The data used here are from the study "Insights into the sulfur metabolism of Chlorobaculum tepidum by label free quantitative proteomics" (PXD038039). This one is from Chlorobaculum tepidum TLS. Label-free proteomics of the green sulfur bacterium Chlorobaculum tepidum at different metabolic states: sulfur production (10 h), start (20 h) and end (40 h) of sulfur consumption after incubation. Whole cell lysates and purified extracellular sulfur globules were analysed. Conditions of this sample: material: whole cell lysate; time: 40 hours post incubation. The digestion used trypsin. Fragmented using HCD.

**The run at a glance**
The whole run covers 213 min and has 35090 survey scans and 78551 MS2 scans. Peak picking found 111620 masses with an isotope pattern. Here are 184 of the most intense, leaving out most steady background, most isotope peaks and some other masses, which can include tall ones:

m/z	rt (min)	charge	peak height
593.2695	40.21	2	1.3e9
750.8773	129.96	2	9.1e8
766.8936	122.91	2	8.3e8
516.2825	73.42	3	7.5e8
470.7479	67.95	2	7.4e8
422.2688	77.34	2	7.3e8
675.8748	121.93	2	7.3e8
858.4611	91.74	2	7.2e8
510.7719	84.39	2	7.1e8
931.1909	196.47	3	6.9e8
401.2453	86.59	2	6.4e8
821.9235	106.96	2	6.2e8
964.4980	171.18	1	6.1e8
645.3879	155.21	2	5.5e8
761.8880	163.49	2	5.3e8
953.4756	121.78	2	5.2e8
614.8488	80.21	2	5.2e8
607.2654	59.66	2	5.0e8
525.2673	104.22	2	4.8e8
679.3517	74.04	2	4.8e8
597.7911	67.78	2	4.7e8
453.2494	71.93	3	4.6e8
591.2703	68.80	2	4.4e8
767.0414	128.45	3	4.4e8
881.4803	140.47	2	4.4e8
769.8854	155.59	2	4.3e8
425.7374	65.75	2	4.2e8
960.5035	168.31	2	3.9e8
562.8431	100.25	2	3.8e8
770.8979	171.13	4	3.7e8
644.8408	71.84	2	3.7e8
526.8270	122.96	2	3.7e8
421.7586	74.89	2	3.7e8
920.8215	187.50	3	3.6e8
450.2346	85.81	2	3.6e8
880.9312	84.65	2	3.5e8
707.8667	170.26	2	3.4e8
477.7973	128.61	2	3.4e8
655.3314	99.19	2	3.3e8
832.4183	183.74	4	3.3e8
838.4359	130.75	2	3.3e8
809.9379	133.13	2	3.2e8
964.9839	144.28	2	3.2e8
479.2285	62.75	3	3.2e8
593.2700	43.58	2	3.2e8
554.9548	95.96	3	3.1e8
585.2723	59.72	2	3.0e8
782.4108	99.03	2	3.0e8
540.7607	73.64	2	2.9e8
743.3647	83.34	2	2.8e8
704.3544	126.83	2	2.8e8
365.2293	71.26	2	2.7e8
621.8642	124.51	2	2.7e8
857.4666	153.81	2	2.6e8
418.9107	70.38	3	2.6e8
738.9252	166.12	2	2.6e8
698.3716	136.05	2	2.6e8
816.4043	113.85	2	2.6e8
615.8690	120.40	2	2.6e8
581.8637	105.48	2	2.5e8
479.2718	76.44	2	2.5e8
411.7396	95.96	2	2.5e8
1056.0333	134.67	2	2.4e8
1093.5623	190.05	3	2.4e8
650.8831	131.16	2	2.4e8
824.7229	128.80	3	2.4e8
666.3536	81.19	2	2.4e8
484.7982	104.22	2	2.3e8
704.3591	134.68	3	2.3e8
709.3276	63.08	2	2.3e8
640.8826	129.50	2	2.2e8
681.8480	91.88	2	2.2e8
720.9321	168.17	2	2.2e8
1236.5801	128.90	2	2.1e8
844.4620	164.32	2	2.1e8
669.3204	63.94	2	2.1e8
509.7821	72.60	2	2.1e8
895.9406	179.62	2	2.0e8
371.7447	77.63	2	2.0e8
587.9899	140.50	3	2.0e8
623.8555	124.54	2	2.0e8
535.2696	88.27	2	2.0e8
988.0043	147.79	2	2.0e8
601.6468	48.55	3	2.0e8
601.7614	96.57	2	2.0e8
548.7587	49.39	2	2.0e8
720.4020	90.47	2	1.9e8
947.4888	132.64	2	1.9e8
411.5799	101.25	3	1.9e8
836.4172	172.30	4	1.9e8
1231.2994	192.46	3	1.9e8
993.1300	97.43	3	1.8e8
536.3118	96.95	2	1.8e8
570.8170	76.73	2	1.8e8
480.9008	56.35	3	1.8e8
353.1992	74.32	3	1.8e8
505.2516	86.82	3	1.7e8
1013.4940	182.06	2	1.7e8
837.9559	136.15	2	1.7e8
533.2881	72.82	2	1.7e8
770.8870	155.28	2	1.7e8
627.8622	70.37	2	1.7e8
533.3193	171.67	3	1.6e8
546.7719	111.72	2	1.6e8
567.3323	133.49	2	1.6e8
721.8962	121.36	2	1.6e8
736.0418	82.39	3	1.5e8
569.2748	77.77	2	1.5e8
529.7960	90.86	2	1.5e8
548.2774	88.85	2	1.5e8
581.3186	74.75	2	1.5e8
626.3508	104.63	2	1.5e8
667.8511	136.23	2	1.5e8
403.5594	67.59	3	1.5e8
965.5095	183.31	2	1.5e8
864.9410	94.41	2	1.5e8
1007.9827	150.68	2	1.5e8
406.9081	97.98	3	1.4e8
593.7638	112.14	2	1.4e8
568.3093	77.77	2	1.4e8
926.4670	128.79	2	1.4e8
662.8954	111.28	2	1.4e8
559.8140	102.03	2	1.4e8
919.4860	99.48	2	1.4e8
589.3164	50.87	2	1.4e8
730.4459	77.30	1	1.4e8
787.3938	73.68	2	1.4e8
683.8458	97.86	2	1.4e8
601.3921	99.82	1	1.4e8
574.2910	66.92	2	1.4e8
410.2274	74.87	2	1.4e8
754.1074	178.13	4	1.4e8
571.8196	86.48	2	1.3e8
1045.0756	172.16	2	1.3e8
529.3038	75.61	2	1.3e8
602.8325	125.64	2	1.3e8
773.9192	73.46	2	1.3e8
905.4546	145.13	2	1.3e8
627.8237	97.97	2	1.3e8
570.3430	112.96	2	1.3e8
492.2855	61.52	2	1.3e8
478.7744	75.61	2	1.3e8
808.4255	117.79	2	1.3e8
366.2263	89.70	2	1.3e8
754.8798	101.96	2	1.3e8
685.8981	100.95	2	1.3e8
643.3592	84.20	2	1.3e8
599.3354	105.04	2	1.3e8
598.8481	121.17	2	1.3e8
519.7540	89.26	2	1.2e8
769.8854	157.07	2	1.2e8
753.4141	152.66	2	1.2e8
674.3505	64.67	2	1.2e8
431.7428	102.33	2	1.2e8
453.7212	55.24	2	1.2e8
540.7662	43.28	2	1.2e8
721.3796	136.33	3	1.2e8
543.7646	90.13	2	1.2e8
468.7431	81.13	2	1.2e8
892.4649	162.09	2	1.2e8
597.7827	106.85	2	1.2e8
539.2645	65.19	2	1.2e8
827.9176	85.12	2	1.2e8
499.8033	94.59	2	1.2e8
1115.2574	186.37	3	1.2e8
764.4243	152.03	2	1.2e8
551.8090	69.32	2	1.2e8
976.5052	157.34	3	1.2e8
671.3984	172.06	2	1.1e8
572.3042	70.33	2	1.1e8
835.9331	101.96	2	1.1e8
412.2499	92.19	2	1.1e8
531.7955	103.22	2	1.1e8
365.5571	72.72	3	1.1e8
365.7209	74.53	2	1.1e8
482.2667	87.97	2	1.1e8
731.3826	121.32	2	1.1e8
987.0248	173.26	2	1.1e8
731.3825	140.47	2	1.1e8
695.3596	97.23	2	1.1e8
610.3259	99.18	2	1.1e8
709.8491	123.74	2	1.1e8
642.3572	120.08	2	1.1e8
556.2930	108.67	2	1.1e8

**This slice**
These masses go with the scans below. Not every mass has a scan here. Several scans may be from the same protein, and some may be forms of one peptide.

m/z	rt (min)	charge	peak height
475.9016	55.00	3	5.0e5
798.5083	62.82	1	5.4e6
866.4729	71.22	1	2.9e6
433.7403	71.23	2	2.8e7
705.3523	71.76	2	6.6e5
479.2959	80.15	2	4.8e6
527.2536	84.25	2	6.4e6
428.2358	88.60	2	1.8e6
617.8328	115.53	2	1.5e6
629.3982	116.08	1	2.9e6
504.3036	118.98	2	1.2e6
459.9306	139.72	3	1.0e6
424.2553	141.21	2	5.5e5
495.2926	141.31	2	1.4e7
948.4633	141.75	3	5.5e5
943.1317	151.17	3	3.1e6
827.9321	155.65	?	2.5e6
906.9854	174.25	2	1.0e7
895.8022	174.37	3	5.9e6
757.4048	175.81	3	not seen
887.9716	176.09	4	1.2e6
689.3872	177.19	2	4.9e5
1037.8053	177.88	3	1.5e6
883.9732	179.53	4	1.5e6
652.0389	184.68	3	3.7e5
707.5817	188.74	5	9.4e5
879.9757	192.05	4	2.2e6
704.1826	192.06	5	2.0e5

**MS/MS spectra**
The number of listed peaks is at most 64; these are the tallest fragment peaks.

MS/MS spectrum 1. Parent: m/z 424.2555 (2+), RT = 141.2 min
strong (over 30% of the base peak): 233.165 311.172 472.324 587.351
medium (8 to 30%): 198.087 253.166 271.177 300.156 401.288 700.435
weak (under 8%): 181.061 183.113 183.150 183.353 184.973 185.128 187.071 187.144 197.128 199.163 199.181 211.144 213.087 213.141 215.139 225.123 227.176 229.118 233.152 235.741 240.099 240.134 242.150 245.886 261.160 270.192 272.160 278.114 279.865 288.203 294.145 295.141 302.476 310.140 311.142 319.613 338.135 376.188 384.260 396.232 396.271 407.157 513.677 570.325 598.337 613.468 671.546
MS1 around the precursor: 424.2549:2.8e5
ID: FLDAIIR
Match confidence: 99%
Runners-up: -
Source protein: Aconitate hydratase B (acn, Q8KEY9)
Peak identities:
587.351 → y5
233.165 → a2
472.324 → y4
700.435 → y6
271.177 → y2-NH3
300.156 → int LDA
401.288 → y3
261.160 → b2
288.203 → y2
270.192 → y2-H2O
376.188 → b3
187.071 → int DA
570.325 → y5-NH3
384.260 → y3-NH3
229.118 → int LD
199.181 → int II-CO
185.128 → int AI
227.176 → int II

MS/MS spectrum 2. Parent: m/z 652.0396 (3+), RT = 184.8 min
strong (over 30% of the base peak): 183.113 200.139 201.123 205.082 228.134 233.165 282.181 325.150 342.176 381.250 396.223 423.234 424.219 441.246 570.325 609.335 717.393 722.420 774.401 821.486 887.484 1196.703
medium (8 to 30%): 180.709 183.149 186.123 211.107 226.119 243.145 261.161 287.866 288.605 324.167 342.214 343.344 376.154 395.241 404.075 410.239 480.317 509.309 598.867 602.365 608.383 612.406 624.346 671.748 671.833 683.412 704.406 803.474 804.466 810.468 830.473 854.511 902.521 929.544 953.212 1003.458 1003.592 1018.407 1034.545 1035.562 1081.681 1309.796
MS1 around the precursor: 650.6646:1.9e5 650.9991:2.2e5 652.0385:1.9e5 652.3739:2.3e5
ID: none found

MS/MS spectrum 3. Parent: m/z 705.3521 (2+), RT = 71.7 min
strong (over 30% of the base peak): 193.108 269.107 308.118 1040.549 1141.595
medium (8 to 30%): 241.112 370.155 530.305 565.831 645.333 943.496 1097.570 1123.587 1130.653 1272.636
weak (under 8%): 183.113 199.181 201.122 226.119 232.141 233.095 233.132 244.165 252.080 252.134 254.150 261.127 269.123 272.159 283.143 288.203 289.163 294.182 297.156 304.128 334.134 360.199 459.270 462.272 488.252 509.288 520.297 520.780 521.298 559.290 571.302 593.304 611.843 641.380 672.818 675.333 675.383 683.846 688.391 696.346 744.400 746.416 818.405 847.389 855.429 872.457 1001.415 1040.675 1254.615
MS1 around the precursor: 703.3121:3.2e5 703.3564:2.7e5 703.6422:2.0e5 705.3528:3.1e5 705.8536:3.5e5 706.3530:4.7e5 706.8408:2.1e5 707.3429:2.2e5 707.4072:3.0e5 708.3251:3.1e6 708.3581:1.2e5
ID: HMTPAQVDAVAGGR
Match confidence: 99%
Runners-up: -
Source protein: Protease IV (sppA, Q8KBY8)
Peak identities:
1040.549 → y11
269.107 → b2
1141.595 → y12
530.305 → y6
1272.636 → y13
370.155 → b3
241.112 → a2
943.496 → y10
1123.587 → y12-H2O
645.333 → y7
872.457 → y9
233.095 → int MT
744.400 → y8
696.346 → p-H2O++
571.302 → y12++
297.156 → int PAQ
855.429 → y9-NH3
360.199 → y4
520.780 → y11++
232.141 → y2
459.270 → y5
289.163 → y3

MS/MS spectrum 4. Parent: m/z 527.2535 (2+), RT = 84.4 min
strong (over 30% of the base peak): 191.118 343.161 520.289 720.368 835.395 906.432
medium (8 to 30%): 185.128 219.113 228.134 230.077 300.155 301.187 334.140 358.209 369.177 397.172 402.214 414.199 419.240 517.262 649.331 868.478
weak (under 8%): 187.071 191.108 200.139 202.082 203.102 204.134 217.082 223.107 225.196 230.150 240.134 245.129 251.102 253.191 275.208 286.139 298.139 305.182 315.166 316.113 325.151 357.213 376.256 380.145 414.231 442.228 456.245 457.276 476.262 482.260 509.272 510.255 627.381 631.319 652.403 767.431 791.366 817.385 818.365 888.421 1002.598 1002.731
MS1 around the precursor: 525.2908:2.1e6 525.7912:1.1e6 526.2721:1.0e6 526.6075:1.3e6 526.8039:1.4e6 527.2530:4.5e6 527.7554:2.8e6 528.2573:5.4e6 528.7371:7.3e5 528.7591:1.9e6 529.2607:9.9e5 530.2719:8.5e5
ID: FADAETPFR
Match confidence: 99%
Runners-up: -
Source protein: Protease IV (sppA, Q8KBY8)
Peak identities:
835.395 → y7
191.118 → a2
906.432 → y8
720.368 → y6
520.289 → y4
219.113 → b2
649.331 → y5
334.140 → b3
419.240 → y3
402.214 → y3-NH3
187.071 → int AD
817.385 → y7-H2O
888.421 → y8-H2O
818.365 → y7-NH3
316.113 → int DAE
631.319 → y5-H2O
245.129 → int PF
Apparently also in the isolation window: EKPM[Oxidation]YGEVVAVGPGK (3+), giving y2 204.134, y3 301.187, y4 358.209, y5 457.276, y7 627.381

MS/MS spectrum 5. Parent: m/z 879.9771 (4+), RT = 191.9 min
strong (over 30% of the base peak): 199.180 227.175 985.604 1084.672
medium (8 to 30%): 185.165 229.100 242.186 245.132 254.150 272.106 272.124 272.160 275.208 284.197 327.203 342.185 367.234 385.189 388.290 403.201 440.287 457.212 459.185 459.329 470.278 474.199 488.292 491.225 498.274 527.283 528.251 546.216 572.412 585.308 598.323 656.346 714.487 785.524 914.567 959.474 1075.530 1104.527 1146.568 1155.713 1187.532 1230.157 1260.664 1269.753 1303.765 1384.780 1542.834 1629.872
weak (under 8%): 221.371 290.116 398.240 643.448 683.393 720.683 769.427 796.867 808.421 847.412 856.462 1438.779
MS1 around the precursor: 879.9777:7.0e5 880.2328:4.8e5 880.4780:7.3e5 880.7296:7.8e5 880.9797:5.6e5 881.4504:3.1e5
ID: ILGTMLGGYNVKPMIDALSSADNAVAEAAALALKK
Match confidence: 99%
Runners-up: -
Source protein: Aconitate hydratase B (acn, Q8KEY9)
Peak identities:
985.604 → y10
199.180 → a2
1084.672 → y11
227.175 → b2
914.567 → y9
785.524 → y8
714.487 → y7
327.203 → int AAAL
272.106 → int GTM-H2O
459.329 → y4
388.290 → y3
1384.780 → y14
284.197 → b3
572.412 → y5
457.212 → int PMID
1155.713 → y12
498.274 → b5-H2O
403.201 → int LGTM
229.100 → int PM
254.150 → int LGT-H2O
342.185 → int PMI
275.208 → y2
272.160 → int LGT
272.124 → int AEA
242.186 → int LK
367.234 → b4-H2O
1269.753 → y13
470.278 → int KPMI
1629.872 → y17
528.251 → int PMIDA
245.132 → int ML
643.448 → y6
290.116 → int GTM
1438.779 → y15-NH3

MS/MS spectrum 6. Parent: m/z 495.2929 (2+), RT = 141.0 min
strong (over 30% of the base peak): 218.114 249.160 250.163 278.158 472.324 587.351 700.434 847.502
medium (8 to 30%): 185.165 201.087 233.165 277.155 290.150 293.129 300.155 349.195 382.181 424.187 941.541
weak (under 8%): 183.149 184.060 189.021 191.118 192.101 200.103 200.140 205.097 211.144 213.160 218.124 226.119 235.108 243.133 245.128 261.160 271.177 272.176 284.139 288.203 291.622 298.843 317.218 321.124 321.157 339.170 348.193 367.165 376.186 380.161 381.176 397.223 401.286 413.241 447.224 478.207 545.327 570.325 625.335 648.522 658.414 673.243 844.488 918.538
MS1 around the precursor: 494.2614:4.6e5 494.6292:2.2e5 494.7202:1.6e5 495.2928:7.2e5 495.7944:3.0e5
Relative to scan 1, the neutral mass is about 142.07 Da heavier. The peaks in common include scan 1's y2, y3, y4, y5 and y6.
ID: AAFLDAIIR
Match confidence: 99%
Runners-up: -
Source protein: Aconitate hydratase B (acn, Q8KEY9)
Peak identities:
587.351 → y5
700.434 → y6
472.324 → y4
847.502 → y7
290.150 → b3
300.155 → int LDA
271.177 → y2-NH3
376.186 → int FLD
401.286 → y3
288.203 → y2
918.538 → y8
447.224 → int AFLD
570.325 → y5-NH3
Apparently also in the isolation window: VLEAKPWLLDGIK (3+), giving b2 213.160, y3 317.218, b4 413.241, y5 545.327, y6 658.414, y7 844.488, y8 941.541

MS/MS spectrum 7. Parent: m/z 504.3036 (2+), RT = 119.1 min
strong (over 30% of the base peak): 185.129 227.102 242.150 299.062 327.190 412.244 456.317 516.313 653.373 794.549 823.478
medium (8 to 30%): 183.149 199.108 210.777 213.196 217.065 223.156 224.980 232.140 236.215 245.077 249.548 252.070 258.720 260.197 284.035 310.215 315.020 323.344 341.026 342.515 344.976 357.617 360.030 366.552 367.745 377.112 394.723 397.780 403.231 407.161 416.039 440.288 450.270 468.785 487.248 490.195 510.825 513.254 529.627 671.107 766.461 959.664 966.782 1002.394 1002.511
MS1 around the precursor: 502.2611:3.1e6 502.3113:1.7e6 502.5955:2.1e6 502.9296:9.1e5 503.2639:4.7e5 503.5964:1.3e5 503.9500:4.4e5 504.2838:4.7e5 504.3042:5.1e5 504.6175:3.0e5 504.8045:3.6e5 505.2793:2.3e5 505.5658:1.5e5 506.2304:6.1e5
ID: ALGLHLIDR
Match confidence: 99%
Runners-up: -
Source protein: Protease IV (sppA, Q8KBY8)
Peak identities:
653.373 → y5
823.478 → y7
516.313 → y4
412.244 → y7++
327.190 → y5++
242.150 → b3
185.129 → b2
403.231 → y3
468.785 → y8++
766.461 → y6
Apparently also in the isolation window: M[Oxidation]NDLPEPLKPLVK (3+), giving b3 377.112, y4 456.317, b4 490.195, y7 794.549

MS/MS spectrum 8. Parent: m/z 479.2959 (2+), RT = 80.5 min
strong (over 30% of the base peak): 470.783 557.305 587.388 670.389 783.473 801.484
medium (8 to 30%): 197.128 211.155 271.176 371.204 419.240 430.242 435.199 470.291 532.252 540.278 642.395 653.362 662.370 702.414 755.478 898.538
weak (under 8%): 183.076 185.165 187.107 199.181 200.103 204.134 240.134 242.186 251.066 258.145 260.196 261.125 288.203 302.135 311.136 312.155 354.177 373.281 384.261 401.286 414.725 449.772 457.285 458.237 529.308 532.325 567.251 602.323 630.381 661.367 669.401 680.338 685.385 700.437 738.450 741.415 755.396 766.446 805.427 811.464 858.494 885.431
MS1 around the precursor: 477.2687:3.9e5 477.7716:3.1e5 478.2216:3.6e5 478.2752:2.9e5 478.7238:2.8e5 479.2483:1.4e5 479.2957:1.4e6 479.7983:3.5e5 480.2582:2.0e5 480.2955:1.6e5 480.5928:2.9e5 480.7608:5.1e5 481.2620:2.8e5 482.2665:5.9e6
ID: RVDSVLLR
Match confidence: 99%
Runners-up: -
Source protein: Protease IV (sppA, Q8KBY8)
Peak identities:
470.783 → p-NH3++
670.389 → b6
557.305 → b5
587.388 → y5
801.484 → y7
783.473 → b7
371.204 → b3
755.478 → a7
702.414 → y6
642.395 → a6
271.176 → y2-NH3
540.278 → b5-NH3
653.362 → b6-NH3
470.291 → p-H2O++
430.242 → a4
529.308 → a5
458.237 → b4
384.261 → y3-NH3
685.385 → y6-NH3
354.177 → b3-NH3
766.446 → b7-NH3
401.286 → y3
302.135 → int VDS
187.107 → int SV
288.203 → y2

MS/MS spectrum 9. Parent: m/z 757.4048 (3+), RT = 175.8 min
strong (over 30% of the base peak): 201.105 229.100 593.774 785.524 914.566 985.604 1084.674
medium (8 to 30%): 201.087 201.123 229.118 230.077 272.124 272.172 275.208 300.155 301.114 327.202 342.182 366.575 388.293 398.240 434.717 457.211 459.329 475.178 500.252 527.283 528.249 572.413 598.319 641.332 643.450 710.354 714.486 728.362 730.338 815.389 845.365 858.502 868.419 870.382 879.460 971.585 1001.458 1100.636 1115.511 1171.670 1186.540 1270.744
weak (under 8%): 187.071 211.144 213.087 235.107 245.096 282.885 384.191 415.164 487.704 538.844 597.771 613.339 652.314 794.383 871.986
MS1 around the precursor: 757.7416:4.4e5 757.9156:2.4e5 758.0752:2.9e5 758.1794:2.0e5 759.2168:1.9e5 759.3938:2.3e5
Compared with scan 5, this peptide measures about 1246.69 Da lighter. Shared peaks include scan 5's y4, y5, y6, y7, y8, y9, y10 and y11.
ID: PMIDALSSADNAVAEAAALALKK
Match confidence: 99%
Runners-up: -
Source protein: Aconitate hydratase B (acn, Q8KEY9)
Peak identities:
985.604 → y10
229.100 → b2
201.105 → a2
914.566 → y9
785.524 → y8
1084.674 → y11
641.332 → b6
457.211 → b4
528.249 → b5
1186.540 → b12
1001.458 → b10
714.486 → y7
643.450 → y6
300.155 → int IDA
572.413 → y5
459.329 → y4
275.208 → y2
229.118 → int ID
230.077 → int DN
342.182 → b3
327.202 → int AAAL
728.362 → b7
301.114 → int ADN
201.087 → int AE
272.124 → int AEA
710.354 → b7-H2O
1115.511 → b11
815.389 → b8
868.419 → b9-H2O
500.252 → a5
201.123 → int LS
388.293 → y3
187.071 → int DA
613.339 → a6
871.986 → y18++

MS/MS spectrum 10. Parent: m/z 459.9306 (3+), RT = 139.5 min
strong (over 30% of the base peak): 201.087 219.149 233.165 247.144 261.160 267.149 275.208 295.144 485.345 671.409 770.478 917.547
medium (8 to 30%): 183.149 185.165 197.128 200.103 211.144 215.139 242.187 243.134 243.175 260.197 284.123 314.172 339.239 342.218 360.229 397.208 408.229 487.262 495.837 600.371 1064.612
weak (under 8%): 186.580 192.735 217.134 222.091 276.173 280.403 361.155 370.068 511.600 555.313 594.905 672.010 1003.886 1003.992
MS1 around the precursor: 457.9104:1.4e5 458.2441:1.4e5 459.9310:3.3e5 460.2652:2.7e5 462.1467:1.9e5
ID: AELFFVADPLKK
Match confidence: 99%
Runners-up: -
Source protein: Protease IV (sppA, Q8KBY8)
Peak identities:
485.345 → y4
201.087 → b2
671.409 → y6
917.547 → y8
275.208 → y2
770.478 → y7
339.239 → int PLK
600.371 → y5
314.172 → b3
243.175 → y4++
1064.612 → y9
408.229 → int LFF
284.123 → int ADP
397.208 → int ADPL

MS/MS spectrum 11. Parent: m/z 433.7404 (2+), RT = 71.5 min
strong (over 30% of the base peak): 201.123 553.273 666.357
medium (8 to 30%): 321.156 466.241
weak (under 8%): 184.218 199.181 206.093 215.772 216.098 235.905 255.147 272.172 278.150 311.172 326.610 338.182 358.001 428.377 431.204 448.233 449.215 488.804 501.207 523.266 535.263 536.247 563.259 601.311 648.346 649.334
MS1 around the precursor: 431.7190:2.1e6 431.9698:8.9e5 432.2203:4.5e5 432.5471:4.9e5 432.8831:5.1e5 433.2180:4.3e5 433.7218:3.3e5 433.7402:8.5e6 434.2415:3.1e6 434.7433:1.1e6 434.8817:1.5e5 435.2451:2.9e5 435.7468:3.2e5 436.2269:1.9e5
ID: SLISQYR
Match confidence: 99%
Runners-up: -
Source protein: Aconitate hydratase B (acn, Q8KEY9)
Peak identities:
666.357 → y5
553.273 → y4
201.123 → b2
321.156 → y2-NH3
466.241 → y3
338.182 → y2
216.098 → int SQ
648.346 → y5-H2O
536.247 → y4-NH3
649.334 → y5-NH3
449.215 → y3-NH3
535.263 → y4-H2O
448.233 → y3-H2O

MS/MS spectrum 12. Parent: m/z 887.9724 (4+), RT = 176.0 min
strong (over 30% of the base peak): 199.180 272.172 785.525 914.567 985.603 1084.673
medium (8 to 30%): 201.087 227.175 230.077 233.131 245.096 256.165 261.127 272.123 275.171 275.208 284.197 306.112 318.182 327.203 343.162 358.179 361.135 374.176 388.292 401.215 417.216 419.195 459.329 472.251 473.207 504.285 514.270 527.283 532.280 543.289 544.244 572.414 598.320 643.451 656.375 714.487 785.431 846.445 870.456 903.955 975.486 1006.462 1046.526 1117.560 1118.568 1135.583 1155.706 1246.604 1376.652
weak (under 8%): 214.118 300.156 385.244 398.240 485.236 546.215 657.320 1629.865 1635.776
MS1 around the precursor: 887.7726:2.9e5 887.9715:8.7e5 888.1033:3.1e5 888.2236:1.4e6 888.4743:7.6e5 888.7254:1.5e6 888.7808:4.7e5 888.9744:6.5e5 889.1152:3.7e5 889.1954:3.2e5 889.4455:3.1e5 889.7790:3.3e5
Against scan 5, the neutral mass is about 31.98 Da heavier. The peaks in common include that scan's y5, y6, y7, y8, y9, y10, y11 and y12.
ID: ILGTM[Oxidation]LGGYNVKPM[Oxidation]IDALSSADNAVAEAAALALKK
Match confidence: 99%
Runners-up: -
Source protein: Aconitate hydratase B (acn, Q8KEY9)
Peak identities:
985.603 → y10
199.180 → a2
914.567 → y9
1084.673 → y11
785.525 → y8
714.487 → y7
227.175 → b2
459.329 → y4
201.087 → int AE
388.292 → y3
275.208 → y2
532.280 → b5
643.451 → y6
572.414 → y5
544.244 → int PM[Oxidation]IDA
1135.583 → b11
358.179 → int PM[Oxidation]I
473.207 → int PM[Oxidation]ID
245.096 → int PM[Oxidation]
256.165 → int AAL
419.195 → int LGTM[Oxidation]
504.285 → a5
284.197 → b3
272.123 → int AEA
261.127 → int M[Oxidation]L
1155.706 → y12
233.131 → int M[Oxidation]L-CO
327.203 → int AAAL
903.955 → b17++
361.135 → int SSAD
230.077 → int DN
306.112 → int GTM[Oxidation]
514.270 → b5-H2O
343.162 → int AEAA
300.156 → int IDA
214.118 → int NV
385.244 → b4

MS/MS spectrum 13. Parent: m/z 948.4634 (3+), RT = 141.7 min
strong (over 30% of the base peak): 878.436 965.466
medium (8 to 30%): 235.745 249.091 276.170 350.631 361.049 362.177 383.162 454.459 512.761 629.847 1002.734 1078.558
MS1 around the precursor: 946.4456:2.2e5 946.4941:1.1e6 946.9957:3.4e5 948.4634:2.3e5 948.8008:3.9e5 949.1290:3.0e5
ID: M[Oxidation]TLTVFKVPGETNTDDLSPASEAFTR
Match confidence: 60%
Runners-up: -
Source protein: Aconitate hydratase B (acn, Q8KEY9), if the peptide is right
Peak identities:
878.436 → y8
965.466 → y9
1078.558 → y10
362.177 → b3
276.170 → y2
249.091 → b2

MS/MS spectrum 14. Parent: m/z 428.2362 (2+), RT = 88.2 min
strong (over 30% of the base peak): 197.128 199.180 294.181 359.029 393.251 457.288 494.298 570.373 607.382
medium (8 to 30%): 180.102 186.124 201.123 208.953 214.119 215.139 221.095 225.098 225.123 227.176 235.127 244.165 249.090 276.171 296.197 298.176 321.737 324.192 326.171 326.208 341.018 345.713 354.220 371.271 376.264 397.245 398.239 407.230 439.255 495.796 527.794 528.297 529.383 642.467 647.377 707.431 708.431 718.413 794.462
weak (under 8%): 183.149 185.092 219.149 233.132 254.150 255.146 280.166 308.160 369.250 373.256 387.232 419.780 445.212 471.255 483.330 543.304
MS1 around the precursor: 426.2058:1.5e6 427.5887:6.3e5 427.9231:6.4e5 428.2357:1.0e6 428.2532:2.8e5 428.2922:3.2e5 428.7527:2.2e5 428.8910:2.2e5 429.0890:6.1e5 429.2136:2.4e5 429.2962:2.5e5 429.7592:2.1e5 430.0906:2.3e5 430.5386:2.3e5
ID: M[Oxidation]TLTVFK
Match confidence: 99%
Runners-up: -
Source protein: Aconitate hydratase B (acn, Q8KEY9)
Peak identities:
294.181 → y2
494.298 → y4
607.382 → y5
393.251 → y3
708.431 → y6
345.713 → y6-H2O++
276.171 → y2-H2O
249.090 → b2
298.176 → b3-CH4SO
221.095 → a2
445.212 → b4-H2O
185.092 → b2-CH4SO
Apparently also in the isolation window: LILM[Oxidation]SHLGRPK (3+), giving b2 227.176, y2 244.165, y4 457.288, y5 570.373, y6 707.431, y7 794.462

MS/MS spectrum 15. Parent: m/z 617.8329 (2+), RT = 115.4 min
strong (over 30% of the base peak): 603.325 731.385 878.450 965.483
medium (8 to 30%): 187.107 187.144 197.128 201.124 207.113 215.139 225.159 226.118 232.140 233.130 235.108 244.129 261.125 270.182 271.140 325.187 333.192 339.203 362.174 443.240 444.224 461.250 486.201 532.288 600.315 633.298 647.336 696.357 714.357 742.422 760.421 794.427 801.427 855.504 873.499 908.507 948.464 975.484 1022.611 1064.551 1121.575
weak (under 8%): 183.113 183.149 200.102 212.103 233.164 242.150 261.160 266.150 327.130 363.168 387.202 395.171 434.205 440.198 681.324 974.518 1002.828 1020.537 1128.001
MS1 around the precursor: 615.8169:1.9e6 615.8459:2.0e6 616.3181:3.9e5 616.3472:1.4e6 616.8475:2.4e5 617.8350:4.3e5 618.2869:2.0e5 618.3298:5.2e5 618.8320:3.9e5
ID: LGVSFQAAQWK
Match confidence: 99%
Runners-up: -
Source protein: Protease IV (sppA, Q8KBY8)
Peak identities:
965.483 → y8
603.325 → y5
731.385 → y6
878.450 → y7
532.288 → y4
333.192 → y2
714.357 → y6-NH3
1121.575 → y10
1064.551 → y9
187.107 → int VS
461.250 → y3
207.113 → int SF-CO
270.182 → b3
244.129 → int GVS
948.464 → y8-NH3
444.224 → y3-NH3
235.108 → int SF
339.203 → b4-H2O
226.118 → int GVS-H2O
271.140 → int QAA
443.240 → y3-H2O
363.168 → int SFQ
200.102 → int QA
434.205 → int SFQA

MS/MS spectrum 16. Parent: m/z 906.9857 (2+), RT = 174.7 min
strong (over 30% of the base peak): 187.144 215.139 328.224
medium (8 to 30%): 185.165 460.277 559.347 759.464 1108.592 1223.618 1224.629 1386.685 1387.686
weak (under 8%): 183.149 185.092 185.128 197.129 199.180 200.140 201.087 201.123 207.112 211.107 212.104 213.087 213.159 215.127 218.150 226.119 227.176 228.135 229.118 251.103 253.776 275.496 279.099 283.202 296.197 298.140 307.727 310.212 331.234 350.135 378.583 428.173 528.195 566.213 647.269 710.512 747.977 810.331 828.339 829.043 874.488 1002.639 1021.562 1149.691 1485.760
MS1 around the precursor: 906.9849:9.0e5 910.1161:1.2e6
ID: TLLVYDSFDTVVELAK
Match confidence: 99%
Runners-up: -
Source protein: Aconitate hydratase B (acn, Q8KEY9)
Peak identities:
215.139 → b2
187.144 → a2
328.224 → b3
185.165 → int LV-CO
1387.686 → y12 M+1
1386.685 → y12
460.277 → y4
559.347 → y5
1224.629 → y11 M+1
1108.592 → y10
1223.618 → y11
759.464 → y7
213.159 → int LV
331.234 → y3
1485.760 → y13
197.129 → b2-H2O
185.128 → int LA
874.488 → y8
227.176 → int LL
350.135 → int DSF
1021.562 → y9
211.107 → int VE-H2O
218.150 → y2
229.118 → int VE
201.123 → y2-NH3
199.180 → int LL-CO
200.140 → y2-H2O
251.103 → int YD-CO
279.099 → int YD
310.212 → b3-H2O

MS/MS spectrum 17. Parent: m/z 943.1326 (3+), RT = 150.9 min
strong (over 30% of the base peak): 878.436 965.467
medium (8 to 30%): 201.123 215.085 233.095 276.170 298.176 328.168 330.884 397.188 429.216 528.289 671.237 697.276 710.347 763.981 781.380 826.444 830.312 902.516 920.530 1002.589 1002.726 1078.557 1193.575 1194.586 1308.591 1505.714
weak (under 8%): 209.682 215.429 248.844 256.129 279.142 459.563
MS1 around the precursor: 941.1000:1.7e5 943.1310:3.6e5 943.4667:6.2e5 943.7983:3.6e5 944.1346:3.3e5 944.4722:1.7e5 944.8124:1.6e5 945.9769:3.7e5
ID: MTLTVFKVPGETNTDDLSPASEAFTR
Match confidence: 90%
Runners-up: -
Source protein: Aconitate hydratase B (acn, Q8KEY9)
Peak identities:
878.436 → y8
965.467 → y9
710.347 → y6
215.085 → b2-H2O
429.216 → b4-H2O
920.530 → b8
1194.586 → b23-NH3++
1193.575 → y11
1078.557 → y10
781.380 → y7
1308.591 → y12
328.168 → b3-H2O
528.289 → b5-H2O
902.516 → b8-H2O
233.095 → b2
298.176 → int LSP
201.123 → int TV
276.170 → y2
256.129 → int SPA

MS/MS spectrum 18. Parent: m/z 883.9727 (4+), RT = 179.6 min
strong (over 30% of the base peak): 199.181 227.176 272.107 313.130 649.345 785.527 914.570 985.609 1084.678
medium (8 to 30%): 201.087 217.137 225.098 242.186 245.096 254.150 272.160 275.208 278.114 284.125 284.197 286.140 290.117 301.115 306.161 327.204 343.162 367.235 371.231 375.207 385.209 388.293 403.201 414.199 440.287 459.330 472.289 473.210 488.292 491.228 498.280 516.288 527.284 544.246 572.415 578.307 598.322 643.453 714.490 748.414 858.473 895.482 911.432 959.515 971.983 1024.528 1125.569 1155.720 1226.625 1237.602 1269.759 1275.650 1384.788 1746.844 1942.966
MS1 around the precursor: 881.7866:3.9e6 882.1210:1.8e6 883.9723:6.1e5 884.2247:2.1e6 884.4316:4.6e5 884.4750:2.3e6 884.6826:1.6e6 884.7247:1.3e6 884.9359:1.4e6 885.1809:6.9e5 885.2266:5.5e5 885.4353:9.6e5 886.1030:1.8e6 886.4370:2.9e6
Against scan 12, the neutral mass is about 16.00 Da lighter. Shared peaks include that scan's y5, y6, y7, y8, y9, y10, y11 and y12. Moved by the same mass: that scan's b5 to 516.288.
ID: ILGTMLGGYNVKPM[Oxidation]IDALSSADNAVAEAAALALKK
Match confidence: 90%
Runners-up: -
Source protein: Aconitate hydratase B (acn, Q8KEY9)
Peak identities:
985.609 → y10
199.181 → a2
1084.678 → y11
914.570 → y9
272.107 → int GTM-H2O
227.176 → b2
785.527 → y8
403.201 → int LGTM
327.204 → int AAAL
459.330 → y4
714.490 → y7
643.453 → y6
1384.788 → y14
254.150 → int LGT-H2O
1269.759 → y13
473.210 → int PM[Oxidation]ID
388.293 → y3
284.197 → b3
572.415 → y5
544.246 → int PM[Oxidation]IDA
272.160 → int LGT
498.280 → b5-H2O
290.117 → int GTM
275.208 → y2
516.288 → b5
367.235 → b4-H2O
242.186 → int LK
278.114 → int YN
488.292 → a5
343.162 → int AEAA
301.115 → int ADN
1155.720 → y12
245.096 → int PM[Oxidation]
201.087 → int AE

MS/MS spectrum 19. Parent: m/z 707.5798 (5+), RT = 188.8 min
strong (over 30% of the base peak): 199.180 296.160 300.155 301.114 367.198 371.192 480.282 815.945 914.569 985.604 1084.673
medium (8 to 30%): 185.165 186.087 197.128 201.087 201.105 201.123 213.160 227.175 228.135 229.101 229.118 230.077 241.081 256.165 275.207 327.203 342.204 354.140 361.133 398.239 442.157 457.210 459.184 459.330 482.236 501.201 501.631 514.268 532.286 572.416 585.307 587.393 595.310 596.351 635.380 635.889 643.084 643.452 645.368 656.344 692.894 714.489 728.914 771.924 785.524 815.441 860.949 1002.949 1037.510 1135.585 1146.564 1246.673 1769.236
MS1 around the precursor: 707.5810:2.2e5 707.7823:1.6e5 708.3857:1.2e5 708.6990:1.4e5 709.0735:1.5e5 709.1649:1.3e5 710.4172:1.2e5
ID: ILGTM[Oxidation]LGGYNVKPMIDALSSADNAVAEAAALALKK with an M+1 precursor
Match confidence: 85%
Runners-up: ILGTM[Oxidation]LGGYN[Deamidated]VKPMIDALSSADNAVAEAAALALKK (10%)
Deamidation and a 13C precursor both add about 1 Da.
Source protein: Aconitate hydratase B (acn, Q8KEY9)
Peak identities under the best match:
985.604 → y10
300.155 → int IDA
1084.673 → y11
199.180 → a2
914.569 → y9
301.114 → int ADN
371.192 → int AVAE
815.945 → y17++ M+1
785.524 → y8
457.210 → int PMID
459.330 → y4
227.175 → b2
771.924 → y16++
572.416 → y5
714.489 → y7
692.894 → y14++
327.203 → int AAAL
643.452 → y6
532.286 → b5
514.268 → b5-H2O
815.441 → y17++
1135.585 → b11
256.165 → int AAL
275.207 → y2
645.368 → b6
635.380 → y13++
361.133 → int SSAD
228.135 → int LGG

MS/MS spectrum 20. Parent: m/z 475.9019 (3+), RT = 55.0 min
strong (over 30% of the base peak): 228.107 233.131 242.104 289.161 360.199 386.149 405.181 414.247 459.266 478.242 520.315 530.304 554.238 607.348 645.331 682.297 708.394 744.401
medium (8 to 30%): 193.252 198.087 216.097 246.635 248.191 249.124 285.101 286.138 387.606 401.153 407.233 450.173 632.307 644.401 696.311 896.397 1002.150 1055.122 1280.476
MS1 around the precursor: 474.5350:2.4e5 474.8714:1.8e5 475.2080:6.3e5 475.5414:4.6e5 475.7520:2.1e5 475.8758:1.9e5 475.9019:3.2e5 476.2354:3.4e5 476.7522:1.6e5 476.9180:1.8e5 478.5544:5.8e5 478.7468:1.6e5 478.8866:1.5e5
Compared with scan 3, the neutral mass is about 15.99 Da heavier. Recurring here: that scan's y3, y4, y5, y6, y7 and y8. Moved by the same mass: that scan's b2 to 285.101, b3 to 386.149.
ID: HM[Oxidation]TPAQVDAVAGGR
Match confidence: 99%
Runners-up: -
Source protein: Protease IV (sppA, Q8KBY8)
Peak identities:
360.199 → y4
530.304 → y6
645.331 → y7
554.238 → b5
682.297 → b6
289.161 → y3
744.401 → y8
459.266 → y5
386.149 → b3
242.104 → b4++
896.397 → b8
286.138 → int VDA
285.101 → b2

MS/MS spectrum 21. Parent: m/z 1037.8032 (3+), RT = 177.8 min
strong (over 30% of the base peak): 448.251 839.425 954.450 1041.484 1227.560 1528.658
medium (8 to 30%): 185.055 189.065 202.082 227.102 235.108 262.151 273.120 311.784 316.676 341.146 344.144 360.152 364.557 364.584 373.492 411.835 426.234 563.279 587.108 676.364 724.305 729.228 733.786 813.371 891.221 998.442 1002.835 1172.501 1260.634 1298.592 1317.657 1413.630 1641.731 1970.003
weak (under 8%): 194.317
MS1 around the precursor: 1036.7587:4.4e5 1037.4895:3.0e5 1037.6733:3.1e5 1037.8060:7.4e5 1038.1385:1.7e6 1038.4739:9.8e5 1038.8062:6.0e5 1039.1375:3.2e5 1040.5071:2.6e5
ID: NSASPENLEETNALLDDAWSDYLDSVSR
Match confidence: 99%
Runners-up: -
Source protein: Protease IV (sppA, Q8KBY8)
Peak identities:
1041.484 → y9
1227.560 → y10
839.425 → y7
448.251 → y4
1528.658 → y13
954.450 → y8
1298.592 → y11
563.279 → y5
676.364 → y6
1641.731 → y14
202.082 → b2
360.152 → b4
344.144 → int LDD
341.146 → int PEN
262.151 → y2
273.120 → b3
1413.630 → y12
185.055 → b2-NH3
813.371 → b8
227.102 → int PE
1172.501 → b11

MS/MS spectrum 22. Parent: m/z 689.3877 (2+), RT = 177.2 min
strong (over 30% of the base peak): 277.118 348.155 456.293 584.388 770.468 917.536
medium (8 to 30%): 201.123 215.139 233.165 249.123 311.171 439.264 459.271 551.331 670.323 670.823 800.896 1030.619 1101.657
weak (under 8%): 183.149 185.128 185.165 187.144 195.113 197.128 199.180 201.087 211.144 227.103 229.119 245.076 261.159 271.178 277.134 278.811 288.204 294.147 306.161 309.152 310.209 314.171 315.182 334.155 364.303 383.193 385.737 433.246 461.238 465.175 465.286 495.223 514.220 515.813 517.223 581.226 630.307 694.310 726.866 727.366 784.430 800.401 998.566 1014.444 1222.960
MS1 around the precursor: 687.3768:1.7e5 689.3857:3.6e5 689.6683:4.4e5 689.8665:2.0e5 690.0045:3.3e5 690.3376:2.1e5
ID: AELFFVADPLKK
Match confidence: 35%
Runners-up: -
Source protein: Protease IV (sppA, Q8KBY8), if the peptide is right
Peak identities:
917.536 → y8
770.468 → y7
459.271 → y8++
201.087 → b2
461.238 → b4
314.171 → b3
385.737 → y7++

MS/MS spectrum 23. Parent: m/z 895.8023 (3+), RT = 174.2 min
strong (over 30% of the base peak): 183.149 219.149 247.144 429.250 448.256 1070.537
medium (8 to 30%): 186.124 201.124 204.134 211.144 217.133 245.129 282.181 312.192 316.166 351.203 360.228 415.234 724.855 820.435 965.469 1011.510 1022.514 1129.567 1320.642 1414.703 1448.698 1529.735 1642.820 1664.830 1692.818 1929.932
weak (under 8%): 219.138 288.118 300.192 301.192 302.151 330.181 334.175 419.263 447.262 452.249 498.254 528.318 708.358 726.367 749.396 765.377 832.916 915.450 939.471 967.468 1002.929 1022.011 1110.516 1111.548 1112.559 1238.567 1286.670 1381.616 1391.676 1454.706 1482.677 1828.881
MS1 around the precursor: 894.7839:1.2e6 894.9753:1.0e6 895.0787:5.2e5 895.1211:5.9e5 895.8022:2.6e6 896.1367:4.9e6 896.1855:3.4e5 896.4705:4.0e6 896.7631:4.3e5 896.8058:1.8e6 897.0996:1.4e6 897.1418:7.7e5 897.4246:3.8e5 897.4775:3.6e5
ID: FVLSVPLTGELDERPPDAGPFPFGK
Match confidence: 99%
Runners-up: -
Source protein: Protease IV (sppA, Q8KBY8)
Peak identities:
219.149 → a2
247.144 → b2
448.256 → y4
1070.537 → y20++
429.250 → b4-H2O
183.149 → int PL-CO
204.134 → y2
282.181 → int VLS-H2O
820.435 → y8
217.133 → int PF-CO
1129.567 → y11
1414.703 → y13
211.144 → int PL
351.203 → y3
360.228 → b3
1529.735 → y14
201.124 → int LS
245.129 → int PF
965.469 → y18++
1022.514 → y19++ M+1
1929.932 → y18
312.192 → int PLT
186.124 → y2-H2O
1642.820 → y15
1112.559 → y11-H2O M+1
1828.881 → y17
288.118 → int TGE
334.175 → y3-NH3
1111.548 → y11-H2O
419.263 → a4
1022.011 → y19++
749.396 → y7
447.262 → b4
528.318 → b5-H2O
765.377 → y14++
498.254 → int PLTGE
300.192 → int VLS
302.151 → int GPF

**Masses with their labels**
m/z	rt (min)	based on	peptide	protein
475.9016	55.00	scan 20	HM[Oxidation]TPAQVDAVAGGR	sppA
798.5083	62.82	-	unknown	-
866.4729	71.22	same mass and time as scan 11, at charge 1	SLISQYR	acn
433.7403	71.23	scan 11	SLISQYR	acn
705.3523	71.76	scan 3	HMTPAQVDAVAGGR	sppA
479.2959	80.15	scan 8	RVDSVLLR	sppA
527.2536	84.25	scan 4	FADAETPFR	sppA
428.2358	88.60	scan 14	M[Oxidation]TLTVFK	acn
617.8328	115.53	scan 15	LGVSFQAAQWK	sppA
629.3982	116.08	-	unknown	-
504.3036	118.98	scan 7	ALGLHLIDR	sppA
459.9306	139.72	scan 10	AELFFVADPLKK	sppA
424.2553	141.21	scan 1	FLDAIIR	acn
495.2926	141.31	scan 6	AAFLDAIIR	acn
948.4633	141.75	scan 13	M[Oxidation]TLTVFKVPGETNTDDLSPASEAFTR (uncertain)	acn, if the peptide is right
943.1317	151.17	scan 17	MTLTVFKVPGETNTDDLSPASEAFTR	acn
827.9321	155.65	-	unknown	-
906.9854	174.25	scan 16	TLLVYDSFDTVVELAK	acn
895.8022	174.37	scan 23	FVLSVPLTGELDERPPDAGPFPFGK	sppA
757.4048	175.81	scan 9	PMIDALSSADNAVAEAAALALKK	acn
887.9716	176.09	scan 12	ILGTM[Oxidation]LGGYNVKPM[Oxidation]IDALSSADNAVAEAAALALKK	acn
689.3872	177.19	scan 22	AELFFVADPLKK (only a guess)	sppA, if the peptide is right
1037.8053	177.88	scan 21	NSASPENLEETNALLDDAWSDYLDSVSR	sppA
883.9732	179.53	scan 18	ILGTMLGGYNVKPM[Oxidation]IDALSSADNAVAEAAALALKK	acn
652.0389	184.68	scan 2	unknown	-
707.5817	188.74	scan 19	ILGTM[Oxidation]LGGYNVKPMIDALSSADNAVAEAAALALKK with an M+1 precursor	acn
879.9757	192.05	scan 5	ILGTMLGGYNVKPMIDALSSADNAVAEAAALALKK	acn
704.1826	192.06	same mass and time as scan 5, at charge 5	ILGTMLGGYNVKPMIDALSSADNAVAEAAALALKK	acn

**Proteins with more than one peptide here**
- Scans 1, 5, 6, 9, 11, 12, 14, 16, 17, 18 and 19: 8 peptides of Aconitate hydratase B (acn, Q8KEY9). These scans cover residues 2-8, 67-75, 91-141 and 169-194 of its 854 residues. Scan 13 may belong here too.
- Scans 3, 4, 7, 8, 10, 15, 20, 21 and 23: 8 peptides of Protease IV (sppA, Q8KBY8). These scans cover residues 45-69, 91-98, 162-184, 196-223, 247-255, 435-443 and 473-486 of its 597 residues. Scan 22 may belong here too.